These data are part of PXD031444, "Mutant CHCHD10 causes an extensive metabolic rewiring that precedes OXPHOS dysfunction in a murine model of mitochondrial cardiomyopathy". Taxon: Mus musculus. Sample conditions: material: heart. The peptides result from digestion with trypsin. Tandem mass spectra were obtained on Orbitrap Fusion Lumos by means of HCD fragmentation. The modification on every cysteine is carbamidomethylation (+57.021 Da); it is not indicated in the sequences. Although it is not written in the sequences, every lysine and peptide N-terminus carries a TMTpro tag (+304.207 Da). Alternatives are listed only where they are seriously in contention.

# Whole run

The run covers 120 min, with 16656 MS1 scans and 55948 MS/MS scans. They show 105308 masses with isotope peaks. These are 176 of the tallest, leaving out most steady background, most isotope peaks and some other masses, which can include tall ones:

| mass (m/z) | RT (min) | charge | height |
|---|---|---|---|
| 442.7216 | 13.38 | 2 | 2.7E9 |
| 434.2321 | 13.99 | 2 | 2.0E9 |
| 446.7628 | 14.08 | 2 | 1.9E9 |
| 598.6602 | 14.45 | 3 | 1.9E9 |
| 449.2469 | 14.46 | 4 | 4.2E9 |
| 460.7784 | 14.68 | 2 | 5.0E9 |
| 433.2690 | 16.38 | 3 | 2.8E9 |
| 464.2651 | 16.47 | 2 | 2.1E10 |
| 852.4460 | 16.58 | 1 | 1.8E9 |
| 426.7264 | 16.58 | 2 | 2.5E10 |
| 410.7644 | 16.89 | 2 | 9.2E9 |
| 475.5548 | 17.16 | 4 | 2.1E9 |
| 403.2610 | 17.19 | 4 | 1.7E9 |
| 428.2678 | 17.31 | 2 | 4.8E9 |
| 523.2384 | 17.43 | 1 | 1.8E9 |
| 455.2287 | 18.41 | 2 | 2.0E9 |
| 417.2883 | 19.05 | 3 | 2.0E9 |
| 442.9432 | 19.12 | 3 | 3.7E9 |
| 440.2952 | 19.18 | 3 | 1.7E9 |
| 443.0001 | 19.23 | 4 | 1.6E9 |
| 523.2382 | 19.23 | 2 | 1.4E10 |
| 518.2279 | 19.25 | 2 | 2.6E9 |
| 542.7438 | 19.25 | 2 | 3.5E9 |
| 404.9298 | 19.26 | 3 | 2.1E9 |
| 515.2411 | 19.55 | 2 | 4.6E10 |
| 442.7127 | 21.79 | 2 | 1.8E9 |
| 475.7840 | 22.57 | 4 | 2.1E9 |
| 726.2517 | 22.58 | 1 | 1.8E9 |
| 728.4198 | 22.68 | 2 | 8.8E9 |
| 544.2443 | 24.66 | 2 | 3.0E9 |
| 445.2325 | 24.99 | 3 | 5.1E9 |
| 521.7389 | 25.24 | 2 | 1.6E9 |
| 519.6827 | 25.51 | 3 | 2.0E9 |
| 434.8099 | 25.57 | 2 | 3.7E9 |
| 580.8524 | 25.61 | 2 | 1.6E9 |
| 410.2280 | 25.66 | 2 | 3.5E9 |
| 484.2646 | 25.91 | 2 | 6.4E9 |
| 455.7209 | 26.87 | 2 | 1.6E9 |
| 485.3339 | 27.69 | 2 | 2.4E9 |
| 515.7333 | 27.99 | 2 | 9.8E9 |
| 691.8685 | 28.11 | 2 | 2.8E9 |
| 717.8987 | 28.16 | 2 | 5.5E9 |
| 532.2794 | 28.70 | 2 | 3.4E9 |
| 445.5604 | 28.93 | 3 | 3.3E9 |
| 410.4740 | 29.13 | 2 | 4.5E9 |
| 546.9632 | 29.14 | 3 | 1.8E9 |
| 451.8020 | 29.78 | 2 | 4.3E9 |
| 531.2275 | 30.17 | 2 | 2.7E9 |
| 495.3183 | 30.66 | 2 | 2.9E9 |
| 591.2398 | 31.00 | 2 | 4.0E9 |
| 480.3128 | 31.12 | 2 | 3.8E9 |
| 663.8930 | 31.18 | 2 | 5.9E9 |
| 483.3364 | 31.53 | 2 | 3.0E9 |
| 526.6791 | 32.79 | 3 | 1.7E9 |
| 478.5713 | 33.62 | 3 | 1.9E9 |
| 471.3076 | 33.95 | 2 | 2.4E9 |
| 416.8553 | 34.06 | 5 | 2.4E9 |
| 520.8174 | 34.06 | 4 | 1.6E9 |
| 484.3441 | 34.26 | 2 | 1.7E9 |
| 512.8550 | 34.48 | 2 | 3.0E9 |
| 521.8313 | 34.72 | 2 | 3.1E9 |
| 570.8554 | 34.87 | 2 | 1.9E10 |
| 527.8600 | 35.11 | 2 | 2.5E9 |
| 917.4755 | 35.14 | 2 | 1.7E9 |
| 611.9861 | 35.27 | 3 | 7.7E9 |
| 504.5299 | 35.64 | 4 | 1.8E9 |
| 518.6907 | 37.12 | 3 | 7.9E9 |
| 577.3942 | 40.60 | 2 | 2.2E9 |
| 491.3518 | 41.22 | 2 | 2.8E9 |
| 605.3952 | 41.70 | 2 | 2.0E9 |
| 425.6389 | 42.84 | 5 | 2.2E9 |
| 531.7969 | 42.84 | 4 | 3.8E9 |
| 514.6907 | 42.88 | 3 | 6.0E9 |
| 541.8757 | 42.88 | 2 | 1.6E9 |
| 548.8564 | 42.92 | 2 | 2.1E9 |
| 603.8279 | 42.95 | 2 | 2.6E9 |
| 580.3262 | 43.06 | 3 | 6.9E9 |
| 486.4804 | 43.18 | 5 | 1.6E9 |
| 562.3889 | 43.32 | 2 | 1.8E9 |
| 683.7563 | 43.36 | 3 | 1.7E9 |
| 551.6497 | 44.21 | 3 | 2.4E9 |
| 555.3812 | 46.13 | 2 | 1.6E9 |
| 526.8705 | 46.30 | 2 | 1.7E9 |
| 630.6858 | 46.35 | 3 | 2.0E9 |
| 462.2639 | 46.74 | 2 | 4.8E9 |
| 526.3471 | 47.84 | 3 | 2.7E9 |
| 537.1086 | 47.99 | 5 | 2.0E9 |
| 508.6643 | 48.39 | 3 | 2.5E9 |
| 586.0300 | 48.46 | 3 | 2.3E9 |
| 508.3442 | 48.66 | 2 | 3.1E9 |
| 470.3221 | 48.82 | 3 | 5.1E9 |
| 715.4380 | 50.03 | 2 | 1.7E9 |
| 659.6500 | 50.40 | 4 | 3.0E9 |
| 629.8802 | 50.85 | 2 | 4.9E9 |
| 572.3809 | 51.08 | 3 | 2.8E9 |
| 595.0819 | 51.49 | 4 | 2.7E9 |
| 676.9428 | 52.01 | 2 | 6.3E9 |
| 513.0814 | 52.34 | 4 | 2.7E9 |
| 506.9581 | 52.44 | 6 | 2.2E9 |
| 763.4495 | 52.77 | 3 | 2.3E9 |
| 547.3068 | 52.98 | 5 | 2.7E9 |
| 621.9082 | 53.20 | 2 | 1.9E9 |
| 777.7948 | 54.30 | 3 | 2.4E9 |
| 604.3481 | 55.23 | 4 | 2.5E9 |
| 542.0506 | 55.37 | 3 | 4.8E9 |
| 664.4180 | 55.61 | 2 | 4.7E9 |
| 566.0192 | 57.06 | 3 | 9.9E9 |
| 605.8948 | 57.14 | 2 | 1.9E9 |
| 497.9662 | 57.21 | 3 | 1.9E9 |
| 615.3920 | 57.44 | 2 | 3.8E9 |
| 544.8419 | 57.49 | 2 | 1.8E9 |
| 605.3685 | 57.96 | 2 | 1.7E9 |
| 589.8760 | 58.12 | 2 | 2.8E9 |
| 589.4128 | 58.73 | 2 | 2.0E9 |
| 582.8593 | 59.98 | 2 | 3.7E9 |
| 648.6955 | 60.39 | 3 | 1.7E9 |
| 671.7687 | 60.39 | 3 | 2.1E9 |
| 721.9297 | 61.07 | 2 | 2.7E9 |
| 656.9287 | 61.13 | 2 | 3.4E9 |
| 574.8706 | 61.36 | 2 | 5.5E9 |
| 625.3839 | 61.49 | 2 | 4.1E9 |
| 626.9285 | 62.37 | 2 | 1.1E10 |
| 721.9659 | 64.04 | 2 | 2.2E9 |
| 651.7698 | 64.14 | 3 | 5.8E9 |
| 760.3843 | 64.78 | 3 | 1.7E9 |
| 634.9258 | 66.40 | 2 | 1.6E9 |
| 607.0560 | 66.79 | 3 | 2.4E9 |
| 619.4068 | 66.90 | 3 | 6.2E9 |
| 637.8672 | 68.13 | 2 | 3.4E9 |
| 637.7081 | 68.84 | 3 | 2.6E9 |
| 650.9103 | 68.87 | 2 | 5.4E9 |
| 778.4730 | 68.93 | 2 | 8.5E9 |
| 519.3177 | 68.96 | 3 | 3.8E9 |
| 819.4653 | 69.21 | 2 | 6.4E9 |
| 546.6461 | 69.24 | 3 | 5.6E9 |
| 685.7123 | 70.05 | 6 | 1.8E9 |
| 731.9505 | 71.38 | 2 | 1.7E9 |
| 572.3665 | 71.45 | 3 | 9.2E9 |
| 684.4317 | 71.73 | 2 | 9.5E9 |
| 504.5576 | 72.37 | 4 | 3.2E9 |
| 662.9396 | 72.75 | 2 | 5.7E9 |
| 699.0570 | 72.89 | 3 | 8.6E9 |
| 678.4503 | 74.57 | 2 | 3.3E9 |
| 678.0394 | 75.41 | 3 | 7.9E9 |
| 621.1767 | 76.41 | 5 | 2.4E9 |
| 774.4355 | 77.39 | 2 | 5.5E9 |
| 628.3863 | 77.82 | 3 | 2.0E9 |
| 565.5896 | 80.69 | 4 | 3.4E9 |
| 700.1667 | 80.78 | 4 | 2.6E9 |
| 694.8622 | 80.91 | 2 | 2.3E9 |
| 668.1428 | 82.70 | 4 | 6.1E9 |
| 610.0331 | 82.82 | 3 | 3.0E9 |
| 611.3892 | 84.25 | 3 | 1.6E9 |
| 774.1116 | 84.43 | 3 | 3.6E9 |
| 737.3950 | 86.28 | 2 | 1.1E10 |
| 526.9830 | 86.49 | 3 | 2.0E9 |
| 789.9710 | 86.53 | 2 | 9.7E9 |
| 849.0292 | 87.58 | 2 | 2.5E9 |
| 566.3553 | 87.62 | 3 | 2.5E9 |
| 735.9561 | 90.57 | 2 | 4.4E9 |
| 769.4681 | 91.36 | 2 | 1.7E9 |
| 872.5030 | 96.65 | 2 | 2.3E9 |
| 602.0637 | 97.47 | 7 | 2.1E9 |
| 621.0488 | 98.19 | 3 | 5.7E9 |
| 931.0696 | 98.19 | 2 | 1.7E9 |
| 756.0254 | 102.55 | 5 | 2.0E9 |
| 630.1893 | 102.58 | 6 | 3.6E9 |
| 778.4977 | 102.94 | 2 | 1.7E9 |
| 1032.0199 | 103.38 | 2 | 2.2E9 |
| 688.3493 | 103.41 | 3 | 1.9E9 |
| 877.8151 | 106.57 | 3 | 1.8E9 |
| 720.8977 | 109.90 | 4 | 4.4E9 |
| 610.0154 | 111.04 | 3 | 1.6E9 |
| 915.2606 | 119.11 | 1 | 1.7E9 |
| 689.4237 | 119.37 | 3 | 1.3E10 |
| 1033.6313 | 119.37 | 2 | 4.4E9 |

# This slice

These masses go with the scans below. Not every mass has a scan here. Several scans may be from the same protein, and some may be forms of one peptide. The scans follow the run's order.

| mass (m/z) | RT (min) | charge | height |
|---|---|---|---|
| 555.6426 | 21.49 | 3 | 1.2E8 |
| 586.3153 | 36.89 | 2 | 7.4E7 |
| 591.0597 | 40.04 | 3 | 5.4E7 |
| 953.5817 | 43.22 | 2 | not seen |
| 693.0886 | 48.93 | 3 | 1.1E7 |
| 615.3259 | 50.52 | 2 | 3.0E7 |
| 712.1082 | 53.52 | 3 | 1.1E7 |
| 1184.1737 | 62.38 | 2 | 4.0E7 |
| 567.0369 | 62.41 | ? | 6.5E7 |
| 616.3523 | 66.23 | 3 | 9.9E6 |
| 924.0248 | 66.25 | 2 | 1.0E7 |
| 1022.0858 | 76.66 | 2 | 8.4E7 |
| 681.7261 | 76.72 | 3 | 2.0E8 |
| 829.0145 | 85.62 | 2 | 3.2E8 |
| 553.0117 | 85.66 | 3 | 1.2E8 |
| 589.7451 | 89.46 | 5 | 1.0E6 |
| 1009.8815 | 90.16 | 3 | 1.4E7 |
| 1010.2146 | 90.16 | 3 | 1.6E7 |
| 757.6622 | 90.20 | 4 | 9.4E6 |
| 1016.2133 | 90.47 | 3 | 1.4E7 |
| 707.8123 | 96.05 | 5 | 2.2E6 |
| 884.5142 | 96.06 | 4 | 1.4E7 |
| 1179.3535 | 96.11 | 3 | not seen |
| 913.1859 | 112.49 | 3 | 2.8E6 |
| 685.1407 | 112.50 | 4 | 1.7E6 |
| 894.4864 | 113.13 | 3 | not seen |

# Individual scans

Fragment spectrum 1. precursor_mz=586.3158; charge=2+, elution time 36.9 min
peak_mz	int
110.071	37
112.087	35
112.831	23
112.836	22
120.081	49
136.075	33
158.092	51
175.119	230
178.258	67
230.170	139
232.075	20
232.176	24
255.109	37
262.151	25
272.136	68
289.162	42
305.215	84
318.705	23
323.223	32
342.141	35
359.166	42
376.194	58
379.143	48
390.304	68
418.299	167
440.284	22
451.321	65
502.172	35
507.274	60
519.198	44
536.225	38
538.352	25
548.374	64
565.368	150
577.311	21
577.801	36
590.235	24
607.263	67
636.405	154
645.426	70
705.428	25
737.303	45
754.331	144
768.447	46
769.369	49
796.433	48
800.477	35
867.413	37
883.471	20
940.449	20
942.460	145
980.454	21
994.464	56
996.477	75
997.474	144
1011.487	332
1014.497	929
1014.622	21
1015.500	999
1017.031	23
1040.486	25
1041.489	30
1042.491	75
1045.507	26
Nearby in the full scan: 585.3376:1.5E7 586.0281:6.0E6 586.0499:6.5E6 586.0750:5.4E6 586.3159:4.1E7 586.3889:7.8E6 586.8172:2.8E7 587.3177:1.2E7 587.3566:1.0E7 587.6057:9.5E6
Peak identities:
- 175.119: y1
- 289.162: y2
- 376.194: y3
- 536.225: y4
- 607.263: y5
- 754.331: y6
- 418.299: b1
- 565.368: b2
- 636.405: b3
- 796.433: b4
- 883.471: b5
- 158.092: y1-NH3
- 272.136: y2-NH3
- 359.166: y3-NH3
- 519.198: y4-NH3
- 590.235: y5-NH3
- 737.303: y6-NH3
- 390.304: a1
- 577.311: precursor-H2O^2+
- 577.801: precursor-NH3^2+
- 379.143: int FAC
- 112.087: imm. R-NH3
- 120.081: imm. F
- 305.215: intact tag
Potential peptides:
#1 LFACSNR	0.99
Protein: Gelsolin (Gsn, P13020)

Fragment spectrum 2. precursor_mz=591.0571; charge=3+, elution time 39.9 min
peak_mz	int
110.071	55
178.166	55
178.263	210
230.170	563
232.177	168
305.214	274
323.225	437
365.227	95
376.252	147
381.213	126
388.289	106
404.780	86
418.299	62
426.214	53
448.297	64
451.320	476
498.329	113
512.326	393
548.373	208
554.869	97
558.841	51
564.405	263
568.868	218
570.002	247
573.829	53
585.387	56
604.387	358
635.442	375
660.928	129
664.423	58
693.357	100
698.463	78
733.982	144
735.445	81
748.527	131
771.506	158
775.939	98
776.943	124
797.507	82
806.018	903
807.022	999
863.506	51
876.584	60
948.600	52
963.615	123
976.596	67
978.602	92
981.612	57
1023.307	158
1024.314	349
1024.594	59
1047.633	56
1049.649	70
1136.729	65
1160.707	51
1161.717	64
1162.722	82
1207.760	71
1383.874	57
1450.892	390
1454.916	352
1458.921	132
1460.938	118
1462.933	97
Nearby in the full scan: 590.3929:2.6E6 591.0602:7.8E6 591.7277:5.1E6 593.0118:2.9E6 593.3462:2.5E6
Peak identities:
- 451.320: y1
- 564.405: y2
- 635.442: y3
- 748.527: y4
- 876.584: y5
- 963.615: y6
- 698.463: y7^2+
- 376.252: b1
- 404.780: b2^2+
- 448.297: b3^2+
- 512.326: b4^2+
- 1136.729: b5
- 568.868: b5^2+
- 1207.760: b6
- 604.387: b6^2+
- 660.928: b7^2+
- 585.387: precursor-NH3^3+
- 305.214: intact tag
Potential peptides:
#1 AKSQIALK	0.99
Protein: Malate dehydrogenase, cytoplasmic (Mdh1, P14152)

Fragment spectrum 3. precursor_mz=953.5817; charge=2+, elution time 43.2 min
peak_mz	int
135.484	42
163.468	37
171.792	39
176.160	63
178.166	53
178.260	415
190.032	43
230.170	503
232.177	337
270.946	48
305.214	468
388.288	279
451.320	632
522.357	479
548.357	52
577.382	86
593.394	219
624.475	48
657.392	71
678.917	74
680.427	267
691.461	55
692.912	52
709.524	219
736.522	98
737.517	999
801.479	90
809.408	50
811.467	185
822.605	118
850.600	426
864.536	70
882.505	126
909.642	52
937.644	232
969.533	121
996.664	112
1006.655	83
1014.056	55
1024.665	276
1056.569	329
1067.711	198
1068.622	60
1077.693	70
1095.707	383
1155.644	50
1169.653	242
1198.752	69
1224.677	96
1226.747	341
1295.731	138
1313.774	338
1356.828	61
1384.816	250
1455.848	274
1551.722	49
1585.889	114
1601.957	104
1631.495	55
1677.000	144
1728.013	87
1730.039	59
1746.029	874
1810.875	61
Peak identities:
- 451.320: y1
- 522.357: y2
- 593.394: y3
- 680.427: y4
- 811.467: y5
- 882.505: y6
- 969.533: y7
- 1056.569: y8
- 1169.653: y9
- 737.517: b1
- 850.600: b2
- 1024.665: b4
- 1095.707: b5
- 548.357: b5^2+
- 1226.747: b6
- 1313.774: b7
- 657.392: b7^2+
- 1384.816: b8
- 692.912: b8^2+
- 1455.848: b9
- 1006.655: b4-H2O
- 1077.693: b5-H2O
- 709.524: a1
- 822.605: a2
- 909.642: a3
- 996.664: a4
- 1067.711: a5
- 1198.752: a6
- 305.214: intact tag
Potential peptides:
#1 KLSSAMSAAK	0.99
Protein: Malate dehydrogenase, cytoplasmic (Mdh1, P14152)

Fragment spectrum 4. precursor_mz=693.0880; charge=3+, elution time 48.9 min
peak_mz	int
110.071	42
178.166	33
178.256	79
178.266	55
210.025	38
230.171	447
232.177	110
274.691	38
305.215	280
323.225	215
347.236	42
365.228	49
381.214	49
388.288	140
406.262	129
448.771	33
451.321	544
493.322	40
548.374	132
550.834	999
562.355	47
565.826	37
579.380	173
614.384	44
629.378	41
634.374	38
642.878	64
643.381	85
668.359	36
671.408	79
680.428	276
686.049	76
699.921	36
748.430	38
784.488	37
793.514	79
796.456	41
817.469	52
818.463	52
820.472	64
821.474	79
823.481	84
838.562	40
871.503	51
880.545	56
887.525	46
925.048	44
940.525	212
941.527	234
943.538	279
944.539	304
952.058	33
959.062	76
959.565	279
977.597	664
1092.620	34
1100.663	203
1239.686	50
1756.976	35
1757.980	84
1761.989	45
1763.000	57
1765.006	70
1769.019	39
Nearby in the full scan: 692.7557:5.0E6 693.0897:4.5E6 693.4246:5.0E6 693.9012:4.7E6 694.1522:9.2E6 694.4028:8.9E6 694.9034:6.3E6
Peak identities:
- 451.321: y1
- 579.380: y2
- 680.428: y3
- 793.514: y4
- 880.545: y5
- 977.597: y6
- 1092.620: y7
- 1239.686: y8
- 406.262: b1
- 838.562: b2
- 493.322: b3^2+
- 1100.663: b4
- 550.834: b4^2+
- 642.878: b6^2+
- 562.355: y2-NH3
- 305.215: intact tag
- 643.381: b6^2+ isotope
Potential peptides:
#1 TKFDPSLTQK	0.99
Protein: Alpha-2-antiplasmin (Serpinf2, Q61247)

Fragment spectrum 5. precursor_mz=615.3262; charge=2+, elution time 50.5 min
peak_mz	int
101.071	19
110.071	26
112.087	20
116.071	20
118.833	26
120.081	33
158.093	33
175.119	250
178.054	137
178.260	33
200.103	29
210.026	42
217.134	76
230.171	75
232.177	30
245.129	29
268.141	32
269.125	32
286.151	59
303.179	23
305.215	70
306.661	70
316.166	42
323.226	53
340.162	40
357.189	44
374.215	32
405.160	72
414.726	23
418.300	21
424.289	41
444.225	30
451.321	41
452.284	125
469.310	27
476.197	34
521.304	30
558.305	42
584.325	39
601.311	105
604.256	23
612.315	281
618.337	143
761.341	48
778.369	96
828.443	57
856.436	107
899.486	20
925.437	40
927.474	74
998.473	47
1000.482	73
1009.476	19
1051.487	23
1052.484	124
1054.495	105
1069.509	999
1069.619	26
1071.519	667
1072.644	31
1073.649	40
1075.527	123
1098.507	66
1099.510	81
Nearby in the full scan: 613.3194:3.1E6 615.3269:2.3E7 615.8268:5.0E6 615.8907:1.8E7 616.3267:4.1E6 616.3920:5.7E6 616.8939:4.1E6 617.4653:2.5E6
Peak identities:
- 175.119: y1
- 303.179: y2
- 374.215: y3
- 618.337: y5
- 778.369: y6
- 452.284: b1
- 612.315: b2
- 856.436: b4
- 927.474: b5
- 158.093: y1-NH3
- 286.151: y2-NH3
- 357.189: y3-NH3
- 601.311: y5-NH3
- 761.341: y6-NH3
- 424.289: a1
- 584.325: a2
- 828.443: a4
- 316.166: int PFA
- 405.160: int CPF
- 444.225: int PFAQ
- 476.197: int CPFA
- 101.071: imm. Q
- 112.087: imm. R-NH3
- 120.081: imm. F
- 305.215: intact tag
Potential peptides:
#1 FCPFAQR	0.99
Protein: Glutathione S-transferase omega-1 (Gsto1, O09131)

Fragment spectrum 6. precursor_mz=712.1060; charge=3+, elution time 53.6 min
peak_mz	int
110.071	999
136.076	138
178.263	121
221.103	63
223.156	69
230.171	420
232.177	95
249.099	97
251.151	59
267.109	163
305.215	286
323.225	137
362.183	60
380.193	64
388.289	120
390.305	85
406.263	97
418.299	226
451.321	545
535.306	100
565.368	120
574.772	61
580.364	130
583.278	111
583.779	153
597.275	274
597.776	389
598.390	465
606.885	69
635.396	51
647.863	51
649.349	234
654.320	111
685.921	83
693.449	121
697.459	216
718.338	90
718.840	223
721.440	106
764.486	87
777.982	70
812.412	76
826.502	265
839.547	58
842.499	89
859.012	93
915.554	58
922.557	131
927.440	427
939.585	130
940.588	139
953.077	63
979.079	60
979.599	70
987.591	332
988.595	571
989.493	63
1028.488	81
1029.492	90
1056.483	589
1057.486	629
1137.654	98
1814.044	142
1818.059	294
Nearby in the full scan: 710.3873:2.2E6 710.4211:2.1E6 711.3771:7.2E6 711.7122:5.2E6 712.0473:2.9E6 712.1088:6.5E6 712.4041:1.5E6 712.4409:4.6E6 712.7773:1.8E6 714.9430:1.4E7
Peak identities:
- 451.321: y1
- 580.364: y2
- 693.449: y3
- 764.486: y4
- 922.557: y6
- 1137.654: y8
- 859.012: y10^2+
- 418.299: b1
- 565.368: b2
- 606.885: b5^2+
- 635.396: b6^2+
- 685.921: b7^2+
- 721.440: b8^2+
- 777.982: b9^2+
- 842.499: b10^2+
- 390.305: a1
- 305.215: intact tag
Potential peptides:
#1 IFKSQGTALEK	0.99
Protein: Malate dehydrogenase, cytoplasmic (Mdh1, P14152)

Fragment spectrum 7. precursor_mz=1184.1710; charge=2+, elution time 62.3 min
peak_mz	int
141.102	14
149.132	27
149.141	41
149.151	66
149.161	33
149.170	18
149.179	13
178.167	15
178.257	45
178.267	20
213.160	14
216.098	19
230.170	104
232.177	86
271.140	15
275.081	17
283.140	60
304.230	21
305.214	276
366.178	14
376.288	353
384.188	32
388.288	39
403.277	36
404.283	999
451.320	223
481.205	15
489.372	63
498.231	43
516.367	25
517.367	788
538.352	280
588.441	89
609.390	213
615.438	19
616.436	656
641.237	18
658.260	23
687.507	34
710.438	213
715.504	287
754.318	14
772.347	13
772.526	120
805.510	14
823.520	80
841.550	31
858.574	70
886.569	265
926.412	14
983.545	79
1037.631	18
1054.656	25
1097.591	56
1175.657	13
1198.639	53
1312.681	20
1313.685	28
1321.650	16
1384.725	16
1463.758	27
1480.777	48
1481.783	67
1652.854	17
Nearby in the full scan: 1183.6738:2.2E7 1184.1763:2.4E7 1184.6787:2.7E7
Peak identities:
- 451.320: y1
- 538.352: y2
- 609.390: y3
- 710.438: y4
- 823.520: y5
- 983.545: y6
- 1097.591: y7
- 1198.639: y8
- 1312.681: y9
- 1480.777: y11
- 404.283: b1
- 517.367: b2
- 616.436: b3
- 715.504: b4
- 772.526: b5
- 886.569: b6
- 1054.656: b8
- 805.510: y5-H2O
- 1463.758: y11-NH3
- 1037.631: b8-NH3
- 376.288: a1
- 489.372: a2
- 588.441: a3
- 687.507: a4
- 858.574: a6
- 213.160: int IV
- 216.098: int NT
- 271.140: int VGN
- 275.081: int NC
- 283.140: int NPA
- 384.188: int PANT
- 498.231: int PANTN
- 658.260: int PANTNC
- 305.214: intact tag
- 1313.685: y9 isotope
- 1481.783: y11 isotope
Potential peptides:
#1 VIVVGNPANTNCLTASK with an M+1 precursor	0.85
Protein: Malate dehydrogenase, cytoplasmic (Mdh1, P14152)

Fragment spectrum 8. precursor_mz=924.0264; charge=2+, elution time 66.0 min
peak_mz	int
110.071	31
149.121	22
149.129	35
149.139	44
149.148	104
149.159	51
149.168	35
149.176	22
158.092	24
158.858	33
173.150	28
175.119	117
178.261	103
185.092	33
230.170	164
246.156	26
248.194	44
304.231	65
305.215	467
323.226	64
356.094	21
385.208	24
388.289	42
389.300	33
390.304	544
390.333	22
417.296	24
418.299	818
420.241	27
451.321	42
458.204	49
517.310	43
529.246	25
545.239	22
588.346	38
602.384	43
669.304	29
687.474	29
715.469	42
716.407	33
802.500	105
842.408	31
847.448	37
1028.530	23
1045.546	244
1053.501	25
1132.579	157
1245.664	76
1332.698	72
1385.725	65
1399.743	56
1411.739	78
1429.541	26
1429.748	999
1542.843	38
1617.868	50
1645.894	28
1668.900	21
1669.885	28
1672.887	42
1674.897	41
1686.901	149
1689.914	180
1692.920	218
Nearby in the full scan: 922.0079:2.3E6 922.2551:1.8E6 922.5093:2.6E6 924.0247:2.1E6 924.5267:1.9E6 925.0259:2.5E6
Peak identities:
- 175.119: y1
- 246.156: y2
- 517.310: y5
- 588.346: y6
- 716.407: y7
- 847.448: y8
- 1045.546: y10
- 1132.579: y11
- 1245.664: y12
- 1332.698: y13
- 1429.748: y14
- 418.299: b1
- 602.384: b3
- 715.469: b4
- 802.500: b5
- 158.092: y1-NH3
- 1411.739: y14-H2O
- 390.304: a1
- 687.474: a4
- 185.092: int PS
- 385.208: int PSLS
- 458.204: int PTMQ
- 529.246: int PTMQA
- 305.215: intact tag
Potential peptides:
#1 LPSLSPTMQAGTIAR	0.99
Protein: Dihydrolipoyllysine-residue acetyltransferase component of pyruvate dehydrogenase complex, mitochondrial (Dlat, Q8BMF4)

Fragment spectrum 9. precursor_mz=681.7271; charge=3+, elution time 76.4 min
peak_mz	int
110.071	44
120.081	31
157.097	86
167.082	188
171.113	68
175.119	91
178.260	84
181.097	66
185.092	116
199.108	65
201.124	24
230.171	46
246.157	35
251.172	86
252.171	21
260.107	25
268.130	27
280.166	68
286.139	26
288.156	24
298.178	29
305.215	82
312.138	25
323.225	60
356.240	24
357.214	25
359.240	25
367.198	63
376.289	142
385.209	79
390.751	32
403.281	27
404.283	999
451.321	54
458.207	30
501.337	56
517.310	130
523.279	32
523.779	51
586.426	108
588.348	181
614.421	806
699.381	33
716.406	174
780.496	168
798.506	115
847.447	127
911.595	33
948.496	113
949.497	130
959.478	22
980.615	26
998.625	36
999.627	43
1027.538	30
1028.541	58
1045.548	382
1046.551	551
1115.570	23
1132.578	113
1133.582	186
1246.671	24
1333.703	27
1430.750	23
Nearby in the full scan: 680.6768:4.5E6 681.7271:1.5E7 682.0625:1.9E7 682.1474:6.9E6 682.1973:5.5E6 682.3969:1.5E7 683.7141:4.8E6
Compared with scan 8, the neutral mass is about 196.12 Da heavier. Shared peaks include that scan's y1, y2, y5, y6, y7, y8, y10 and y11. Moved by the same mass: scan 8's b1 to 614.421 (b3 here), b3 to 798.506 (b5 here), b4 to 911.595 (b6 here), b5 to 998.625 (b7 here).
Peak identities:
- 175.119: y1
- 246.157: y2
- 359.240: y3
- 517.310: y5
- 588.348: y6
- 716.406: y7
- 847.447: y8
- 948.496: y9
- 1045.548: y10
- 523.279: y10^2+
- 1132.578: y11
- 404.283: b1
- 501.337: b2
- 614.421: b3
- 798.506: b5
- 911.595: b6
- 998.625: b7
- 699.381: y7-NH3
- 1027.538: y10-H2O
- 780.496: b5-H2O
- 980.615: b7-H2O
- 376.289: a1
- 586.426: a3
- 157.097: int PS-CO
- 167.082: int PS-H2O
- 171.113: int PT-CO
- 181.097: int PT-H2O
- 185.092: int PS
- 199.108: int PT
- 201.124: int SL
- 260.107: int MQ
- 268.130: int SPT-H2O
- 280.166: int LPS-H2O
- 286.139: int SPT
- 288.156: int SLS
- 298.178: int LPS
- 385.209: int PSLS
- 458.207: int PTMQ
- 305.215: intact tag
- 949.497: y9 isotope
- 999.627: b7 isotope
Potential peptides:
#1 VPLPSLSPTMQAGTIAR	0.99
Protein: Dihydrolipoyllysine-residue acetyltransferase component of pyruvate dehydrogenase complex, mitochondrial (Dlat, Q8BMF4)

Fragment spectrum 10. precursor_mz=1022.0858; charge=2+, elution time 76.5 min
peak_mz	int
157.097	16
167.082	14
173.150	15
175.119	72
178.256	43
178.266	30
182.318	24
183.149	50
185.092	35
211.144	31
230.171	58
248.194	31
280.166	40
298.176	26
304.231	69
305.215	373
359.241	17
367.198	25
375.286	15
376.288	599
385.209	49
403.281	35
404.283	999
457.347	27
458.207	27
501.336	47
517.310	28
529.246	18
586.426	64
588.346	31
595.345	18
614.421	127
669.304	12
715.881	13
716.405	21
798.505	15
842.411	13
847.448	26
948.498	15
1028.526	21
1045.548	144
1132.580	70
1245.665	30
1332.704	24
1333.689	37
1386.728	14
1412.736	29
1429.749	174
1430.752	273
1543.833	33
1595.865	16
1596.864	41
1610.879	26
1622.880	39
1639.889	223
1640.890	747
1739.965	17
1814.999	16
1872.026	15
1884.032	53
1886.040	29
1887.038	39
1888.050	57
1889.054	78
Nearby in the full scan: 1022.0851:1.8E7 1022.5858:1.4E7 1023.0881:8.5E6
Same neutral mass as scan 9, at another charge and at about the same time. The peaks in common include that scan's y3, y5, y6, y7, y8, y9, y10 and y11.
Peak identities:
- 175.119: y1
- 359.241: y3
- 517.310: y5
- 588.346: y6
- 716.405: y7
- 847.448: y8
- 948.498: y9
- 1045.548: y10
- 1132.580: y11
- 1245.665: y12
- 1332.704: y13
- 1429.749: y14
- 1639.889: y16
- 404.283: b1
- 501.336: b2
- 614.421: b3
- 798.505: b5
- 1028.526: y10-NH3
- 376.288: a1
- 586.426: a3
- 157.097: int PS-CO
- 167.082: int PS-H2O
- 183.149: int PL-CO
- 185.092: int PS
- 211.144: int PL
- 280.166: int LPS-H2O
- 298.176: int LPS
- 385.209: int PSLS
- 458.207: int PTMQ
- 529.246: int PTMQA
- 595.345: int PLPSLS
- 305.215: intact tag
- 1430.752: y14 isotope
Potential peptides:
#1 VPLPSLSPTMQAGTIAR	0.99
Protein: Dihydrolipoyllysine-residue acetyltransferase component of pyruvate dehydrogenase complex, mitochondrial (Dlat, Q8BMF4)

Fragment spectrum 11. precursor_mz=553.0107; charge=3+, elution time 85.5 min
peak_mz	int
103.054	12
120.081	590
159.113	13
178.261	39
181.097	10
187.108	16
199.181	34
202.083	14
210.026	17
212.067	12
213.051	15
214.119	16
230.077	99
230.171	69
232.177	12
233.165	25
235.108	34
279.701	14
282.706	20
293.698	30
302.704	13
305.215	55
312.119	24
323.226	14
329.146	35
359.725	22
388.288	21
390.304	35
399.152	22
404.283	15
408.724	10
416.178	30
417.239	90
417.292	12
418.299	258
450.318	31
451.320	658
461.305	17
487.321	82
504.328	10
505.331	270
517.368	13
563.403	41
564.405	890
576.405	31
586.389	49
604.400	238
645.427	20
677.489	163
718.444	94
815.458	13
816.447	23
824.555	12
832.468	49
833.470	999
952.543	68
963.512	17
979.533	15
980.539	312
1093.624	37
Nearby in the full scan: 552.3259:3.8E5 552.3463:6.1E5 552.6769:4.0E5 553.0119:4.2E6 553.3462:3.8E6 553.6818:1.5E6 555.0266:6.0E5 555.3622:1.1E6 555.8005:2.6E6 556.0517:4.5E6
Peak identities:
- 451.320: y1
- 564.405: y2
- 282.706: y2^2+
- 677.489: y3
- 824.555: y4
- 418.299: b1
- 505.331: b2
- 604.400: b3
- 718.444: b4
- 833.470: b5
- 980.539: b6
- 1093.624: b7
- 487.321: b2-H2O
- 586.389: b3-H2O
- 815.458: b5-H2O
- 816.447: b5-NH3
- 963.512: b6-NH3
- 390.304: a1
- 576.405: a3
- 952.543: a6
- 159.113: int SV-CO
- 187.108: int SV
- 202.083: int ND-CO
- 214.119: int VN
- 230.077: int ND
- 329.146: int VND
- 416.178: int SVND
- 120.081: imm. F
- 305.215: intact tag
Potential peptides:
#1 ISVNDFIIK	0.99
Protein: Dihydrolipoyllysine-residue acetyltransferase component of pyruvate dehydrogenase complex, mitochondrial (Dlat, Q8BMF4)

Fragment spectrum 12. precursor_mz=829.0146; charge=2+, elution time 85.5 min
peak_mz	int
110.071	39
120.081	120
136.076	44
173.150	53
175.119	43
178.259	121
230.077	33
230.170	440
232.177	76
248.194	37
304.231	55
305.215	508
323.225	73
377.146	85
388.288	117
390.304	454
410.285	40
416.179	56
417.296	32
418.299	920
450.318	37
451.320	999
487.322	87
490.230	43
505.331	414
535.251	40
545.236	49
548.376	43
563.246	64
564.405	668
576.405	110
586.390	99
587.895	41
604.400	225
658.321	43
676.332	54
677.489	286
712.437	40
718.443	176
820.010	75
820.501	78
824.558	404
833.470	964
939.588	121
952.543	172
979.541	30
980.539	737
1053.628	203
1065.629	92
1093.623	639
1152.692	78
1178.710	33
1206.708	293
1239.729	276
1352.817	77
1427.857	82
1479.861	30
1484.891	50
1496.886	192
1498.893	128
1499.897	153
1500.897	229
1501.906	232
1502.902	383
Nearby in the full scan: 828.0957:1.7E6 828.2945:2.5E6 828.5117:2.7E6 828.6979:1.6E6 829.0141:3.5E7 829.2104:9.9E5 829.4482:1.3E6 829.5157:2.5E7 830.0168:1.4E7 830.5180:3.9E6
The same neutral mass as scan 11, at another charge and at about the same time. The peaks in common include scan 11's b4, b5, b6, b7, y1, y2, y3 and y4.
Peak identities:
- 451.320: y1
- 564.405: y2
- 677.489: y3
- 824.558: y4
- 939.588: y5
- 1053.628: y6
- 1152.692: y7
- 1239.729: y8
- 418.299: b1
- 505.331: b2
- 604.400: b3
- 718.443: b4
- 833.470: b5
- 980.539: b6
- 1093.623: b7
- 1206.708: b8
- 487.322: b2-H2O
- 586.390: b3-H2O
- 390.304: a1
- 576.405: a3
- 952.543: a6
- 1065.629: a7
- 1178.710: a8
- 820.010: precursor-H2O^2+
- 820.501: precursor-NH3^2+
- 230.077: int ND
- 377.146: int NDF
- 416.179: int SVND
- 490.230: int NDFI
- 120.081: imm. F
- 305.215: intact tag
Potential peptides:
#1 ISVNDFIIK	0.99
Protein: Dihydrolipoyllysine-residue acetyltransferase component of pyruvate dehydrogenase complex, mitochondrial (Dlat, Q8BMF4)

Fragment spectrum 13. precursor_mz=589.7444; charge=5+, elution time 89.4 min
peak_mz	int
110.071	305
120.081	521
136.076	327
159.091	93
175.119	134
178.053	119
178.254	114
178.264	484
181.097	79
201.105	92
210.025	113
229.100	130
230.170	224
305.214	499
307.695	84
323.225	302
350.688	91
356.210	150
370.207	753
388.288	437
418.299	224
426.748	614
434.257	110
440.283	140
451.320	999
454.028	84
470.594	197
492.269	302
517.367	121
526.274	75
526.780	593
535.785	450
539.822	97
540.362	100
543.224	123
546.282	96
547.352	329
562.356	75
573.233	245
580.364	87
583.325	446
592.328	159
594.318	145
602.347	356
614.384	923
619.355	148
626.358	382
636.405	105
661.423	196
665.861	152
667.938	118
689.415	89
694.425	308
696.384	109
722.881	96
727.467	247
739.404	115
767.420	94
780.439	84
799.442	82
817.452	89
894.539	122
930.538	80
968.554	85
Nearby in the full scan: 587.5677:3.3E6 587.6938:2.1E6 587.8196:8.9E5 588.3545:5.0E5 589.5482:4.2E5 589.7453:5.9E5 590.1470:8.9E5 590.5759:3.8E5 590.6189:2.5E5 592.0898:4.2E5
Peak identities:
- 451.320: y1
- 614.384: y2
- 307.695: y2^2+
- 727.467: y3
- 434.257: b1
- 602.347: b3
- 739.404: b4
- 370.207: b4^2+
- 426.748: b5^2+
- 492.269: b6^2+
- 535.785: b7^2+
- 592.328: b8^2+
- 665.861: b9^2+
- 722.881: b11^2+
- 626.358: b12^3+
- 526.780: b7-H2O^2+
- 583.325: b8-H2O^2+
- 201.105: int PM-CO
- 229.100: int PM
- 547.352: int GGK
- 694.425: int FGGK
- 110.071: imm. H
- 120.081: imm. F
- 136.076: imm. Y
- 305.214: intact tag
Potential peptides:
#1 EPAHLMSLFGGKPMIIYK	0.99
Protein: Gelsolin (Gsn, P13020)

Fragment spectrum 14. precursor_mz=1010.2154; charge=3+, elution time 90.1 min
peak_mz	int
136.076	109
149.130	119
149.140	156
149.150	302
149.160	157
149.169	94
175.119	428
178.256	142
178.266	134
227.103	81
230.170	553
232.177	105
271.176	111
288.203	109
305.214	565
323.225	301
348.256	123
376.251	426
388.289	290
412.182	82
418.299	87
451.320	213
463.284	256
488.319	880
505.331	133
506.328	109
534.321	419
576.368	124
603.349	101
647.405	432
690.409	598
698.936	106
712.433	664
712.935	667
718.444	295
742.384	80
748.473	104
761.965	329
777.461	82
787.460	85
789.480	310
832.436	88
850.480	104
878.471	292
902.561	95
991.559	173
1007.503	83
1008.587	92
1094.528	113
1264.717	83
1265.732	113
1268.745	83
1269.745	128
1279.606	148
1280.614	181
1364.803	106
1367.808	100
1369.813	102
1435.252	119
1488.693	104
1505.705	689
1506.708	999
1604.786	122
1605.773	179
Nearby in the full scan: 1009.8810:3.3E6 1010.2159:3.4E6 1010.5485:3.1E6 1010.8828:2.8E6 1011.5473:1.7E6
Peak identities:
- 175.119: y1
- 288.203: y2
- 488.319: y4
- 603.349: y5
- 1007.503: y8
- 1094.528: y9
- 1279.606: y11
- 1505.705: y13
- 1604.786: y14
- 376.251: b1
- 463.284: b2
- 534.321: b3
- 647.405: b4
- 718.444: b5
- 878.471: b6
- 991.559: b7
- 712.433: b8^2+
- 761.965: b9^2+
- 271.176: y2-NH3
- 1488.693: y13-NH3
- 348.256: a1
- 506.328: a3
- 850.480: a6
- 227.103: int PE
- 412.182: int PEAN
- 777.461: int ACLK
- 305.214: intact tag
- 712.935: b8^2+ isotope
- 1280.614: y11 isotope
- 1506.708: y13 isotope
Potential peptides:
#1 ASALACLKVPEANSSWMDTVIR with an M+1 precursor	0.90
Protein: Dihydrolipoyllysine-residue acetyltransferase component of pyruvate dehydrogenase complex, mitochondrial (Dlat, Q8BMF4)

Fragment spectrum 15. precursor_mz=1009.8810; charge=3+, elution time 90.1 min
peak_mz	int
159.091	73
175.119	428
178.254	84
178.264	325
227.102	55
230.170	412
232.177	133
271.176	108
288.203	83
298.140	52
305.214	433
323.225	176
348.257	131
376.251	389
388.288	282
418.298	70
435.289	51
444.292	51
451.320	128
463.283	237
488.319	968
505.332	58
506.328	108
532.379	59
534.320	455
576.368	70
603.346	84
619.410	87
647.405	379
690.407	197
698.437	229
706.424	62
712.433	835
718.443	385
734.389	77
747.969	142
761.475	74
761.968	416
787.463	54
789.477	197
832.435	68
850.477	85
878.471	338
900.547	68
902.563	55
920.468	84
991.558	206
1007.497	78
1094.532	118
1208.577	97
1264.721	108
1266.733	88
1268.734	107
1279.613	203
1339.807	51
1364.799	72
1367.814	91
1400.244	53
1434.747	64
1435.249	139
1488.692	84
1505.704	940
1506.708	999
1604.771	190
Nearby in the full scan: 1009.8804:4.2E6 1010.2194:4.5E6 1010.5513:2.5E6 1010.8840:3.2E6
Peak identities:
- 175.119: y1
- 288.203: y2
- 488.319: y4
- 603.346: y5
- 734.389: y6
- 920.468: y7
- 1007.497: y8
- 1094.532: y9
- 1208.577: y10
- 1279.613: y11
- 1505.704: y13
- 1604.771: y14
- 376.251: b1
- 463.283: b2
- 534.320: b3
- 647.405: b4
- 718.443: b5
- 878.471: b6
- 991.558: b7
- 712.433: b8^2+
- 761.968: b9^2+
- 271.176: y2-NH3
- 1488.692: y13-NH3
- 348.257: a1
- 435.289: a2
- 506.328: a3
- 619.410: a4
- 850.477: a6
- 227.102: int PE
- 298.140: int PEA
- 532.379: int KV
- 706.424: int CLK
- 159.091: imm. W
- 305.214: intact tag
- 1506.708: y13 isotope
Potential peptides:
#1 ASALACLKVPEANSSWMDTVIR	0.99
Protein: Dihydrolipoyllysine-residue acetyltransferase component of pyruvate dehydrogenase complex, mitochondrial (Dlat, Q8BMF4)

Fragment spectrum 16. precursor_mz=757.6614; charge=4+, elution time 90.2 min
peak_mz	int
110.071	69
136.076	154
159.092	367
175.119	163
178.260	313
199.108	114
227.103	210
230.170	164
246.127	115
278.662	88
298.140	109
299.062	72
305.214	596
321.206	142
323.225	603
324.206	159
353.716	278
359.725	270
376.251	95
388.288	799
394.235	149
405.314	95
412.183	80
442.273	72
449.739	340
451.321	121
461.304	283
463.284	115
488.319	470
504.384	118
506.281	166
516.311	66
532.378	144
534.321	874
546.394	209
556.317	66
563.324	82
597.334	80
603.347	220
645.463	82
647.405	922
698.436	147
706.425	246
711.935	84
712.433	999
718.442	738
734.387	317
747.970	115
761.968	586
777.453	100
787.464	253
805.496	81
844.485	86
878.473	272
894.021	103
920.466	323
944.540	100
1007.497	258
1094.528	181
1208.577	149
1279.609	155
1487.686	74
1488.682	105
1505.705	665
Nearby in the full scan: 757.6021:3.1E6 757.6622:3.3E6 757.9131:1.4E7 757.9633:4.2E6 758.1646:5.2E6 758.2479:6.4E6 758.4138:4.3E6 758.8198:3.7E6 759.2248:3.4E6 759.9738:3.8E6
Same neutral mass as scan 15, in a different charge state and at about the same time. Recurring here: scan 15's y5, y6, y7, y8, y9, y10, y11 and y13.
Peak identities:
- 175.119: y1
- 488.319: y4
- 603.347: y5
- 734.387: y6
- 920.466: y7
- 1007.497: y8
- 1094.528: y9
- 1208.577: y10
- 1279.609: y11
- 1505.705: y13
- 376.251: b1
- 463.284: b2
- 534.321: b3
- 647.405: b4
- 718.442: b5
- 878.473: b6
- 712.433: b8^2+
- 761.968: b9^2+
- 1487.686: y13-H2O
- 1488.682: y13-NH3
- 516.311: b3-H2O
- 199.108: int PE-CO
- 227.103: int PE
- 298.140: int PEA
- 412.183: int PEAN
- 504.384: int KV-CO
- 532.378: int KV
- 546.394: int LK
- 645.463: int LKV
- 706.425: int CLK
- 805.496: int CLKV
- 159.092: imm. W
- 305.214: intact tag
Potential peptides:
#1 ASALACLKVPEANSSWMDTVIR	0.99
Protein: Dihydrolipoyllysine-residue acetyltransferase component of pyruvate dehydrogenase complex, mitochondrial (Dlat, Q8BMF4)

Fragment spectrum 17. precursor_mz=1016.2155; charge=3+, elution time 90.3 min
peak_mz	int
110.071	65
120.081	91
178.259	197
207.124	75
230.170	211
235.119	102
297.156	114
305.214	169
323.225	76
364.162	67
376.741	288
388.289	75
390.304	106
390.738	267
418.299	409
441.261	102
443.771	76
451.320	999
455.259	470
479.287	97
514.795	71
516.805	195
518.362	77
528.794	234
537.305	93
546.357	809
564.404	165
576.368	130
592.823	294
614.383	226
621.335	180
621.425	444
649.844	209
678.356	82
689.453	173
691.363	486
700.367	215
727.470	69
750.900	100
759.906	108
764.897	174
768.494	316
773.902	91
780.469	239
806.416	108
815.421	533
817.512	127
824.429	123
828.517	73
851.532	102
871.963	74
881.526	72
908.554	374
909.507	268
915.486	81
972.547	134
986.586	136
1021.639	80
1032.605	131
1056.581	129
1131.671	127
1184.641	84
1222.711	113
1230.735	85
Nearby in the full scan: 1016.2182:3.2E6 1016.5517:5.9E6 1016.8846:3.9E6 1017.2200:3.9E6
Peak identities:
- 451.320: y1
- 564.404: y2
- 621.425: y3
- 768.494: y4
- 972.547: y6
- 418.299: b1
- 546.357: b2
- 780.469: b4
- 390.738: b4^2+
- 909.507: b5
- 455.259: b5^2+
- 1056.581: b6
- 528.794: b6^2+
- 1184.641: b7
- 592.823: b7^2+
- 621.335: b8^2+
- 649.844: b9^2+
- 700.367: b10^2+
- 773.902: b11^2+
- 824.429: b12^2+
- 851.532: y5-CH4SO
- 908.554: y6-CH4SO
- 1021.639: y7-CH4SO
- 1222.711: y9-CH4SO
- 691.363: b10-H2O^2+
- 764.897: b11-H2O^2+
- 815.421: b12-H2O^2+
- 871.963: b13-H2O^2+
- 915.486: b14-H2O^2+
- 390.304: a1
- 518.362: a2
- 207.124: int PH-CO
- 235.119: int PH
- 364.162: int PHE
- 110.071: imm. H
- 120.081: imm. F
- 305.214: intact tag
Potential peptides:
#1 LQPHEFQGGTFTISNLGM(ox)FGIK	0.99
Protein: Dihydrolipoyllysine-residue acetyltransferase component of pyruvate dehydrogenase complex, mitochondrial (Dlat, Q8BMF4)

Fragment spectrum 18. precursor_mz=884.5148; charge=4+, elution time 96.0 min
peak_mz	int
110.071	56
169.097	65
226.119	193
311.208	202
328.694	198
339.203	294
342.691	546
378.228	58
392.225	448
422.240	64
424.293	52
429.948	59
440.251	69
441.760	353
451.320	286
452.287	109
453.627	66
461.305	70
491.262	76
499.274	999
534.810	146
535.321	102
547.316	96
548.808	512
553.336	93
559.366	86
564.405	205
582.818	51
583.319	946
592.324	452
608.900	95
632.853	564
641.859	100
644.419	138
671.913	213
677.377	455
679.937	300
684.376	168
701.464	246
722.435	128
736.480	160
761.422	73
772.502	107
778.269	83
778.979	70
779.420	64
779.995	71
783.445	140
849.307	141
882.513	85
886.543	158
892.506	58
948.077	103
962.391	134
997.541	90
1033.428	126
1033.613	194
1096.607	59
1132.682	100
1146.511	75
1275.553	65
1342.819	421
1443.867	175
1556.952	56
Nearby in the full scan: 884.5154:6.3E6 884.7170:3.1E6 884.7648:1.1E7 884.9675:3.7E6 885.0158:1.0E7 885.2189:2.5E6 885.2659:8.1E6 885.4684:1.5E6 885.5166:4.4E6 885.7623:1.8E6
Peak identities:
- 451.320: y1
- 564.405: y2
- 701.464: y3
- 772.502: y4
- 886.543: y5
- 1033.613: y6
- 1132.682: y7
- 378.228: y7^3+
- 1342.819: y9
- 671.913: y9^2+
- 1443.867: y10
- 722.435: y10^2+
- 1556.952: y11
- 778.979: y11^2+
- 948.077: y15^2+
- 547.316: b2
- 684.376: b3
- 342.691: b3^2+
- 783.445: b4
- 392.225: b4^2+
- 882.513: b5
- 441.760: b5^2+
- 997.541: b6
- 499.274: b6^2+
- 1096.607: b7
- 548.808: b7^2+
- 592.324: b8^2+
- 641.859: b9^2+
- 677.377: b10^2+
- 583.319: b8-H2O^2+
- 632.853: b9-H2O^2+
- 761.422: b12-H2O^2+
- 169.097: int PA
- 226.119: int PAG
- 339.203: int PAGL
- 452.287: int PAGLI
- 553.336: int PAGLIT
- 110.071: imm. H
Potential peptides:
#1 QNHVVDVSVAVSTPAGLITPIVFNAHIK	0.98
Protein: Dihydrolipoyllysine-residue acetyltransferase component of pyruvate dehydrogenase complex, mitochondrial (Dlat, Q8BMF4)

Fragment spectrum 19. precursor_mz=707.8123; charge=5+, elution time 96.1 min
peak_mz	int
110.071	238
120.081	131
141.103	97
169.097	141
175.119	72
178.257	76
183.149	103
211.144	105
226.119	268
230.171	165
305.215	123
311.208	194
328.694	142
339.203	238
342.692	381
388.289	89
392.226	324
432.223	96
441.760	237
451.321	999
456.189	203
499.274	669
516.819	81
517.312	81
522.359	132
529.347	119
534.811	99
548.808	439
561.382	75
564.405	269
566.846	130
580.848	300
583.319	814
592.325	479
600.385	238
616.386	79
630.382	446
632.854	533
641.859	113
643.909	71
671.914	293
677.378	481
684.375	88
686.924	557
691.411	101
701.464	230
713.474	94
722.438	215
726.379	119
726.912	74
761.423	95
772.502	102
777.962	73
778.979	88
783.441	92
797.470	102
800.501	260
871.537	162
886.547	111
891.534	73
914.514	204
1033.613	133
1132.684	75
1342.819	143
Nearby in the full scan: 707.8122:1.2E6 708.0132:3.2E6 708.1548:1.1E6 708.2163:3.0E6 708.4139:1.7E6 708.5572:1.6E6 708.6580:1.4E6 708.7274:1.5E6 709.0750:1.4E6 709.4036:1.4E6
Same neutral mass as scan 18, at another charge and at about the same time. Recurring here: scan 18's y4, y5, y6, y7, y9, y9^2+, y10^2+ and y11^2+.
Peak identities:
- 451.321: y1
- 564.405: y2
- 701.464: y3
- 772.502: y4
- 886.547: y5
- 1033.613: y6
- 517.312: y6^2+
- 1132.684: y7
- 566.846: y7^2+
- 1342.819: y9
- 671.914: y9^2+
- 722.438: y10^2+
- 778.979: y11^2+
- 684.375: b3
- 342.692: b3^2+
- 783.441: b4
- 392.226: b4^2+
- 441.760: b5^2+
- 499.274: b6^2+
- 548.808: b7^2+
- 592.325: b8^2+
- 641.859: b9^2+
- 677.378: b10^2+
- 726.912: b11^2+
- 583.319: b8-H2O^2+
- 632.854: b9-H2O^2+
- 761.423: b12-H2O^2+
- 141.103: int PA-CO
- 169.097: int PA
- 183.149: int PI-CO
- 211.144: int PI
- 226.119: int PAG
- 339.203: int PAGL
- 432.223: int VFNA
- 110.071: imm. H
- 120.081: imm. F
- 305.215: intact tag
Potential peptides:
#1 QNHVVDVSVAVSTPAGLITPIVFNAHIK	0.98
Protein: Dihydrolipoyllysine-residue acetyltransferase component of pyruvate dehydrogenase complex, mitochondrial (Dlat, Q8BMF4)

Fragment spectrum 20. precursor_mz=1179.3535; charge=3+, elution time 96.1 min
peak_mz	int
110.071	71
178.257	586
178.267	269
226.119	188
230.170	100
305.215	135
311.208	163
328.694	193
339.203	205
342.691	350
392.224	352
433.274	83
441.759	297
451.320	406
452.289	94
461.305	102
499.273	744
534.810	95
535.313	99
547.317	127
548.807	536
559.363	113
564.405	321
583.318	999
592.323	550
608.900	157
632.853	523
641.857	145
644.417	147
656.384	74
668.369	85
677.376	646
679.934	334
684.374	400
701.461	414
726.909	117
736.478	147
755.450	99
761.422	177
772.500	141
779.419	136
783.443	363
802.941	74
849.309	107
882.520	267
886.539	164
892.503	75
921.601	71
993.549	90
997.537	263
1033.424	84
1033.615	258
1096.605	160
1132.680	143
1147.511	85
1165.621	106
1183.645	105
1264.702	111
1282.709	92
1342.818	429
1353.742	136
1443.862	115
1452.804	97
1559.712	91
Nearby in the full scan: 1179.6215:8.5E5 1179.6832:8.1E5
Peak identities:
- 451.320: y1
- 564.405: y2
- 701.461: y3
- 772.500: y4
- 886.539: y5
- 1033.615: y6
- 1132.680: y7
- 1342.818: y9
- 1443.862: y10
- 433.274: b1
- 547.317: b2
- 684.374: b3
- 342.691: b3^2+
- 783.443: b4
- 392.224: b4^2+
- 882.520: b5
- 441.759: b5^2+
- 997.537: b6
- 499.273: b6^2+
- 1096.605: b7
- 548.807: b7^2+
- 1183.645: b8
- 592.323: b8^2+
- 1282.709: b9
- 641.857: b9^2+
- 1353.742: b10
- 677.376: b10^2+
- 1452.804: b11
- 726.909: b11^2+
- 1165.621: b8-H2O
- 583.318: b8-H2O^2+
- 1264.702: b9-H2O
- 632.853: b9-H2O^2+
- 668.369: b10-H2O^2+
- 761.422: b12-H2O^2+
- 656.384: a3
- 755.450: a4
- 226.119: int PAG
- 339.203: int PAGL
- 452.289: int PAGLI
- 110.071: imm. H
- 305.215: intact tag
Potential peptides:
#1 QNHVVDVSVAVSTPAGLITPIVFNAHIK with an M+1 precursor	0.99
Protein: Dihydrolipoyllysine-residue acetyltransferase component of pyruvate dehydrogenase complex, mitochondrial (Dlat, Q8BMF4)

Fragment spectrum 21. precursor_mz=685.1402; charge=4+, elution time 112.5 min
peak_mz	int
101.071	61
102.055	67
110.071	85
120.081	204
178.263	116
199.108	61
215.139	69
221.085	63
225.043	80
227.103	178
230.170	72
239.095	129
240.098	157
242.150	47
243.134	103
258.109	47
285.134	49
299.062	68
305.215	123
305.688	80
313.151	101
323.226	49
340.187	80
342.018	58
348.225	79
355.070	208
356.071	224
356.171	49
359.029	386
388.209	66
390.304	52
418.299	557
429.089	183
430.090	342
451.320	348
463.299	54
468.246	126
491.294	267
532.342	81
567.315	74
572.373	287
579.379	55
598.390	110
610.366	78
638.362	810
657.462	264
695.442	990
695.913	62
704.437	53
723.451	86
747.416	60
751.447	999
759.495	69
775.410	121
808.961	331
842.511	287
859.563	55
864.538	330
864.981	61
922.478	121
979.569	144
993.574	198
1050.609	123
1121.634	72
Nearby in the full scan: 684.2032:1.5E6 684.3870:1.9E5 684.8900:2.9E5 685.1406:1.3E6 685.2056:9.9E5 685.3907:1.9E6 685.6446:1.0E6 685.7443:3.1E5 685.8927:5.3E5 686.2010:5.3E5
Peak identities:
- 451.320: y1
- 598.390: y2
- 695.442: y3
- 348.225: y3^2+
- 842.511: y4
- 979.569: y5
- 1050.609: y6
- 695.913: y9^2+
- 808.961: y11^2+
- 491.294: b1
- 638.362: b2
- 751.447: b3
- 864.538: b4
- 993.574: b5
- 1121.634: b6
- 463.299: a1
- 610.366: a2
- 723.451: a3
- 199.108: int PE-CO
- 215.139: int LE-CO
- 227.103: int PE
- 240.098: int EQ-H2O
- 242.150: int IQ
- 243.134: int LE
- 258.109: int EQ
- 285.134: int HF
- 340.187: int PEI
- 356.171: int AHF
- 468.246: int LEQP
- 567.315: int PEIQV
- 101.071: imm. Q
- 102.055: imm. E
- 110.071: imm. H
- 120.081: imm. F
- 305.215: intact tag
Potential peptides:
#1 WFLLEQPEIQVAHFPFK	0.99
Protein: Alpha-2-antiplasmin (Serpinf2, Q61247)

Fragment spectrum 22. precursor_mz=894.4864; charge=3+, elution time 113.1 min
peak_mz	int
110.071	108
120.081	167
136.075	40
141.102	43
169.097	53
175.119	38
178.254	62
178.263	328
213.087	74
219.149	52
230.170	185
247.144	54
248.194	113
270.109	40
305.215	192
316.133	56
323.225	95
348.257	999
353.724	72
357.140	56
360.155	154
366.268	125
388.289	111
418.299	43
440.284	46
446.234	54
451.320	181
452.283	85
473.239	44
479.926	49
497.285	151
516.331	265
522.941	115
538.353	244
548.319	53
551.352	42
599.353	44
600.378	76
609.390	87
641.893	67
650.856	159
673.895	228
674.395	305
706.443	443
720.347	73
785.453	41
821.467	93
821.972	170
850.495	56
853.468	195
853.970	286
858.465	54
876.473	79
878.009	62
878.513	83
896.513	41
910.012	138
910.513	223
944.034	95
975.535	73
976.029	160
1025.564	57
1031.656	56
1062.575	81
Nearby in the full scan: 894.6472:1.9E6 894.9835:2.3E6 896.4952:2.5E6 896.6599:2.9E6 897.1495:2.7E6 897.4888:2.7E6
Peak identities: no ion series assigned
Potential peptides: not identified
A peptide near this m/z would explain some peaks: FFKPAM(ox)PFDLMVFVTNPDGSPASK (4+, m/z 893.73): y1 451.320, y2 538.353, b2 599.353, y3 609.390, y4 706.443, y6 850.495, b3 1031.656, y8 1062.575

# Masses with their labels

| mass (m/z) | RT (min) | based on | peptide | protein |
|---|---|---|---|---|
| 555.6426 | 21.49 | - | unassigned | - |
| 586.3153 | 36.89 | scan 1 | LFACSNR | Gsn |
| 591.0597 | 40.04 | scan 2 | AKSQIALK | Mdh1 |
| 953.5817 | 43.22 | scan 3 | KLSSAMSAAK | Mdh1 |
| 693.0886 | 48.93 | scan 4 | TKFDPSLTQK | Serpinf2 |
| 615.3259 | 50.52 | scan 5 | FCPFAQR | Gsto1 |
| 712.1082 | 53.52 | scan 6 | IFKSQGTALEK | Mdh1 |
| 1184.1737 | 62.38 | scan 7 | VIVVGNPANTNCLTASK with an M+1 precursor | Mdh1 |
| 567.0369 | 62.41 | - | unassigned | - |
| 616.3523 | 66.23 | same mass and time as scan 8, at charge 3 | LPSLSPTMQAGTIAR | Dlat |
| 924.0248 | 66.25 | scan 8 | LPSLSPTMQAGTIAR | Dlat |
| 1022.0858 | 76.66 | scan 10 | VPLPSLSPTMQAGTIAR | Dlat |
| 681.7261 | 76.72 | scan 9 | VPLPSLSPTMQAGTIAR | Dlat |
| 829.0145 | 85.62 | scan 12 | ISVNDFIIK | Dlat |
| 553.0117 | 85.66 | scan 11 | ISVNDFIIK | Dlat |
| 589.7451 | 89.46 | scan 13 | EPAHLMSLFGGKPMIIYK | Gsn |
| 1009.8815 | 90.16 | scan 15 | ASALACLKVPEANSSWMDTVIR | Dlat |
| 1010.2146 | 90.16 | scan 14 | ASALACLKVPEANSSWMDTVIR with an M+1 precursor | Dlat |
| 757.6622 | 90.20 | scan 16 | ASALACLKVPEANSSWMDTVIR | Dlat |
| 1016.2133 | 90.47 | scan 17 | LQPHEFQGGTFTISNLGM(ox)FGIK | Dlat |
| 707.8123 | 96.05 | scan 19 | QNHVVDVSVAVSTPAGLITPIVFNAHIK | Dlat |
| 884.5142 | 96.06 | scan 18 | QNHVVDVSVAVSTPAGLITPIVFNAHIK | Dlat |
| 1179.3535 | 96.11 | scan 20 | QNHVVDVSVAVSTPAGLITPIVFNAHIK with an M+1 precursor | Dlat |
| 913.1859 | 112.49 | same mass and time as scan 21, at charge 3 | WFLLEQPEIQVAHFPFK | Serpinf2 |
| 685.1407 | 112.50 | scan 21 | WFLLEQPEIQVAHFPFK | Serpinf2 |
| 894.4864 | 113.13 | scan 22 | unassigned | - |

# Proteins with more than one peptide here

- Scans 1 and 13: 2 peptides of Gelsolin (Gsn, P13020). These scans cover residues 529-546 and 667-673 of its 780 residues.
- Scans 2, 3, 6 and 7: 4 peptides of Malate dehydrogenase, cytoplasmic (Mdh1, P14152). These scans cover residues 108-118, 126-142, 163-170 and 239-248 of its 334 residues.
- Scans 4 and 21: 2 peptides of Alpha-2-antiplasmin (Serpinf2, Q61247). These scans cover residues 243-252 and 277-293 of its 491 residues.
- Scans 8, 9, 10, 11, 12, 14, 15, 16, 17, 18, 19 and 20: 6 peptides of Dihydrolipoyllysine-residue acetyltransferase component of pyruvate dehydrogenase complex, mitochondrial (Dlat, Q8BMF4). These scans cover residues 93-109, 469-527 and 548-569 of its 642 residues.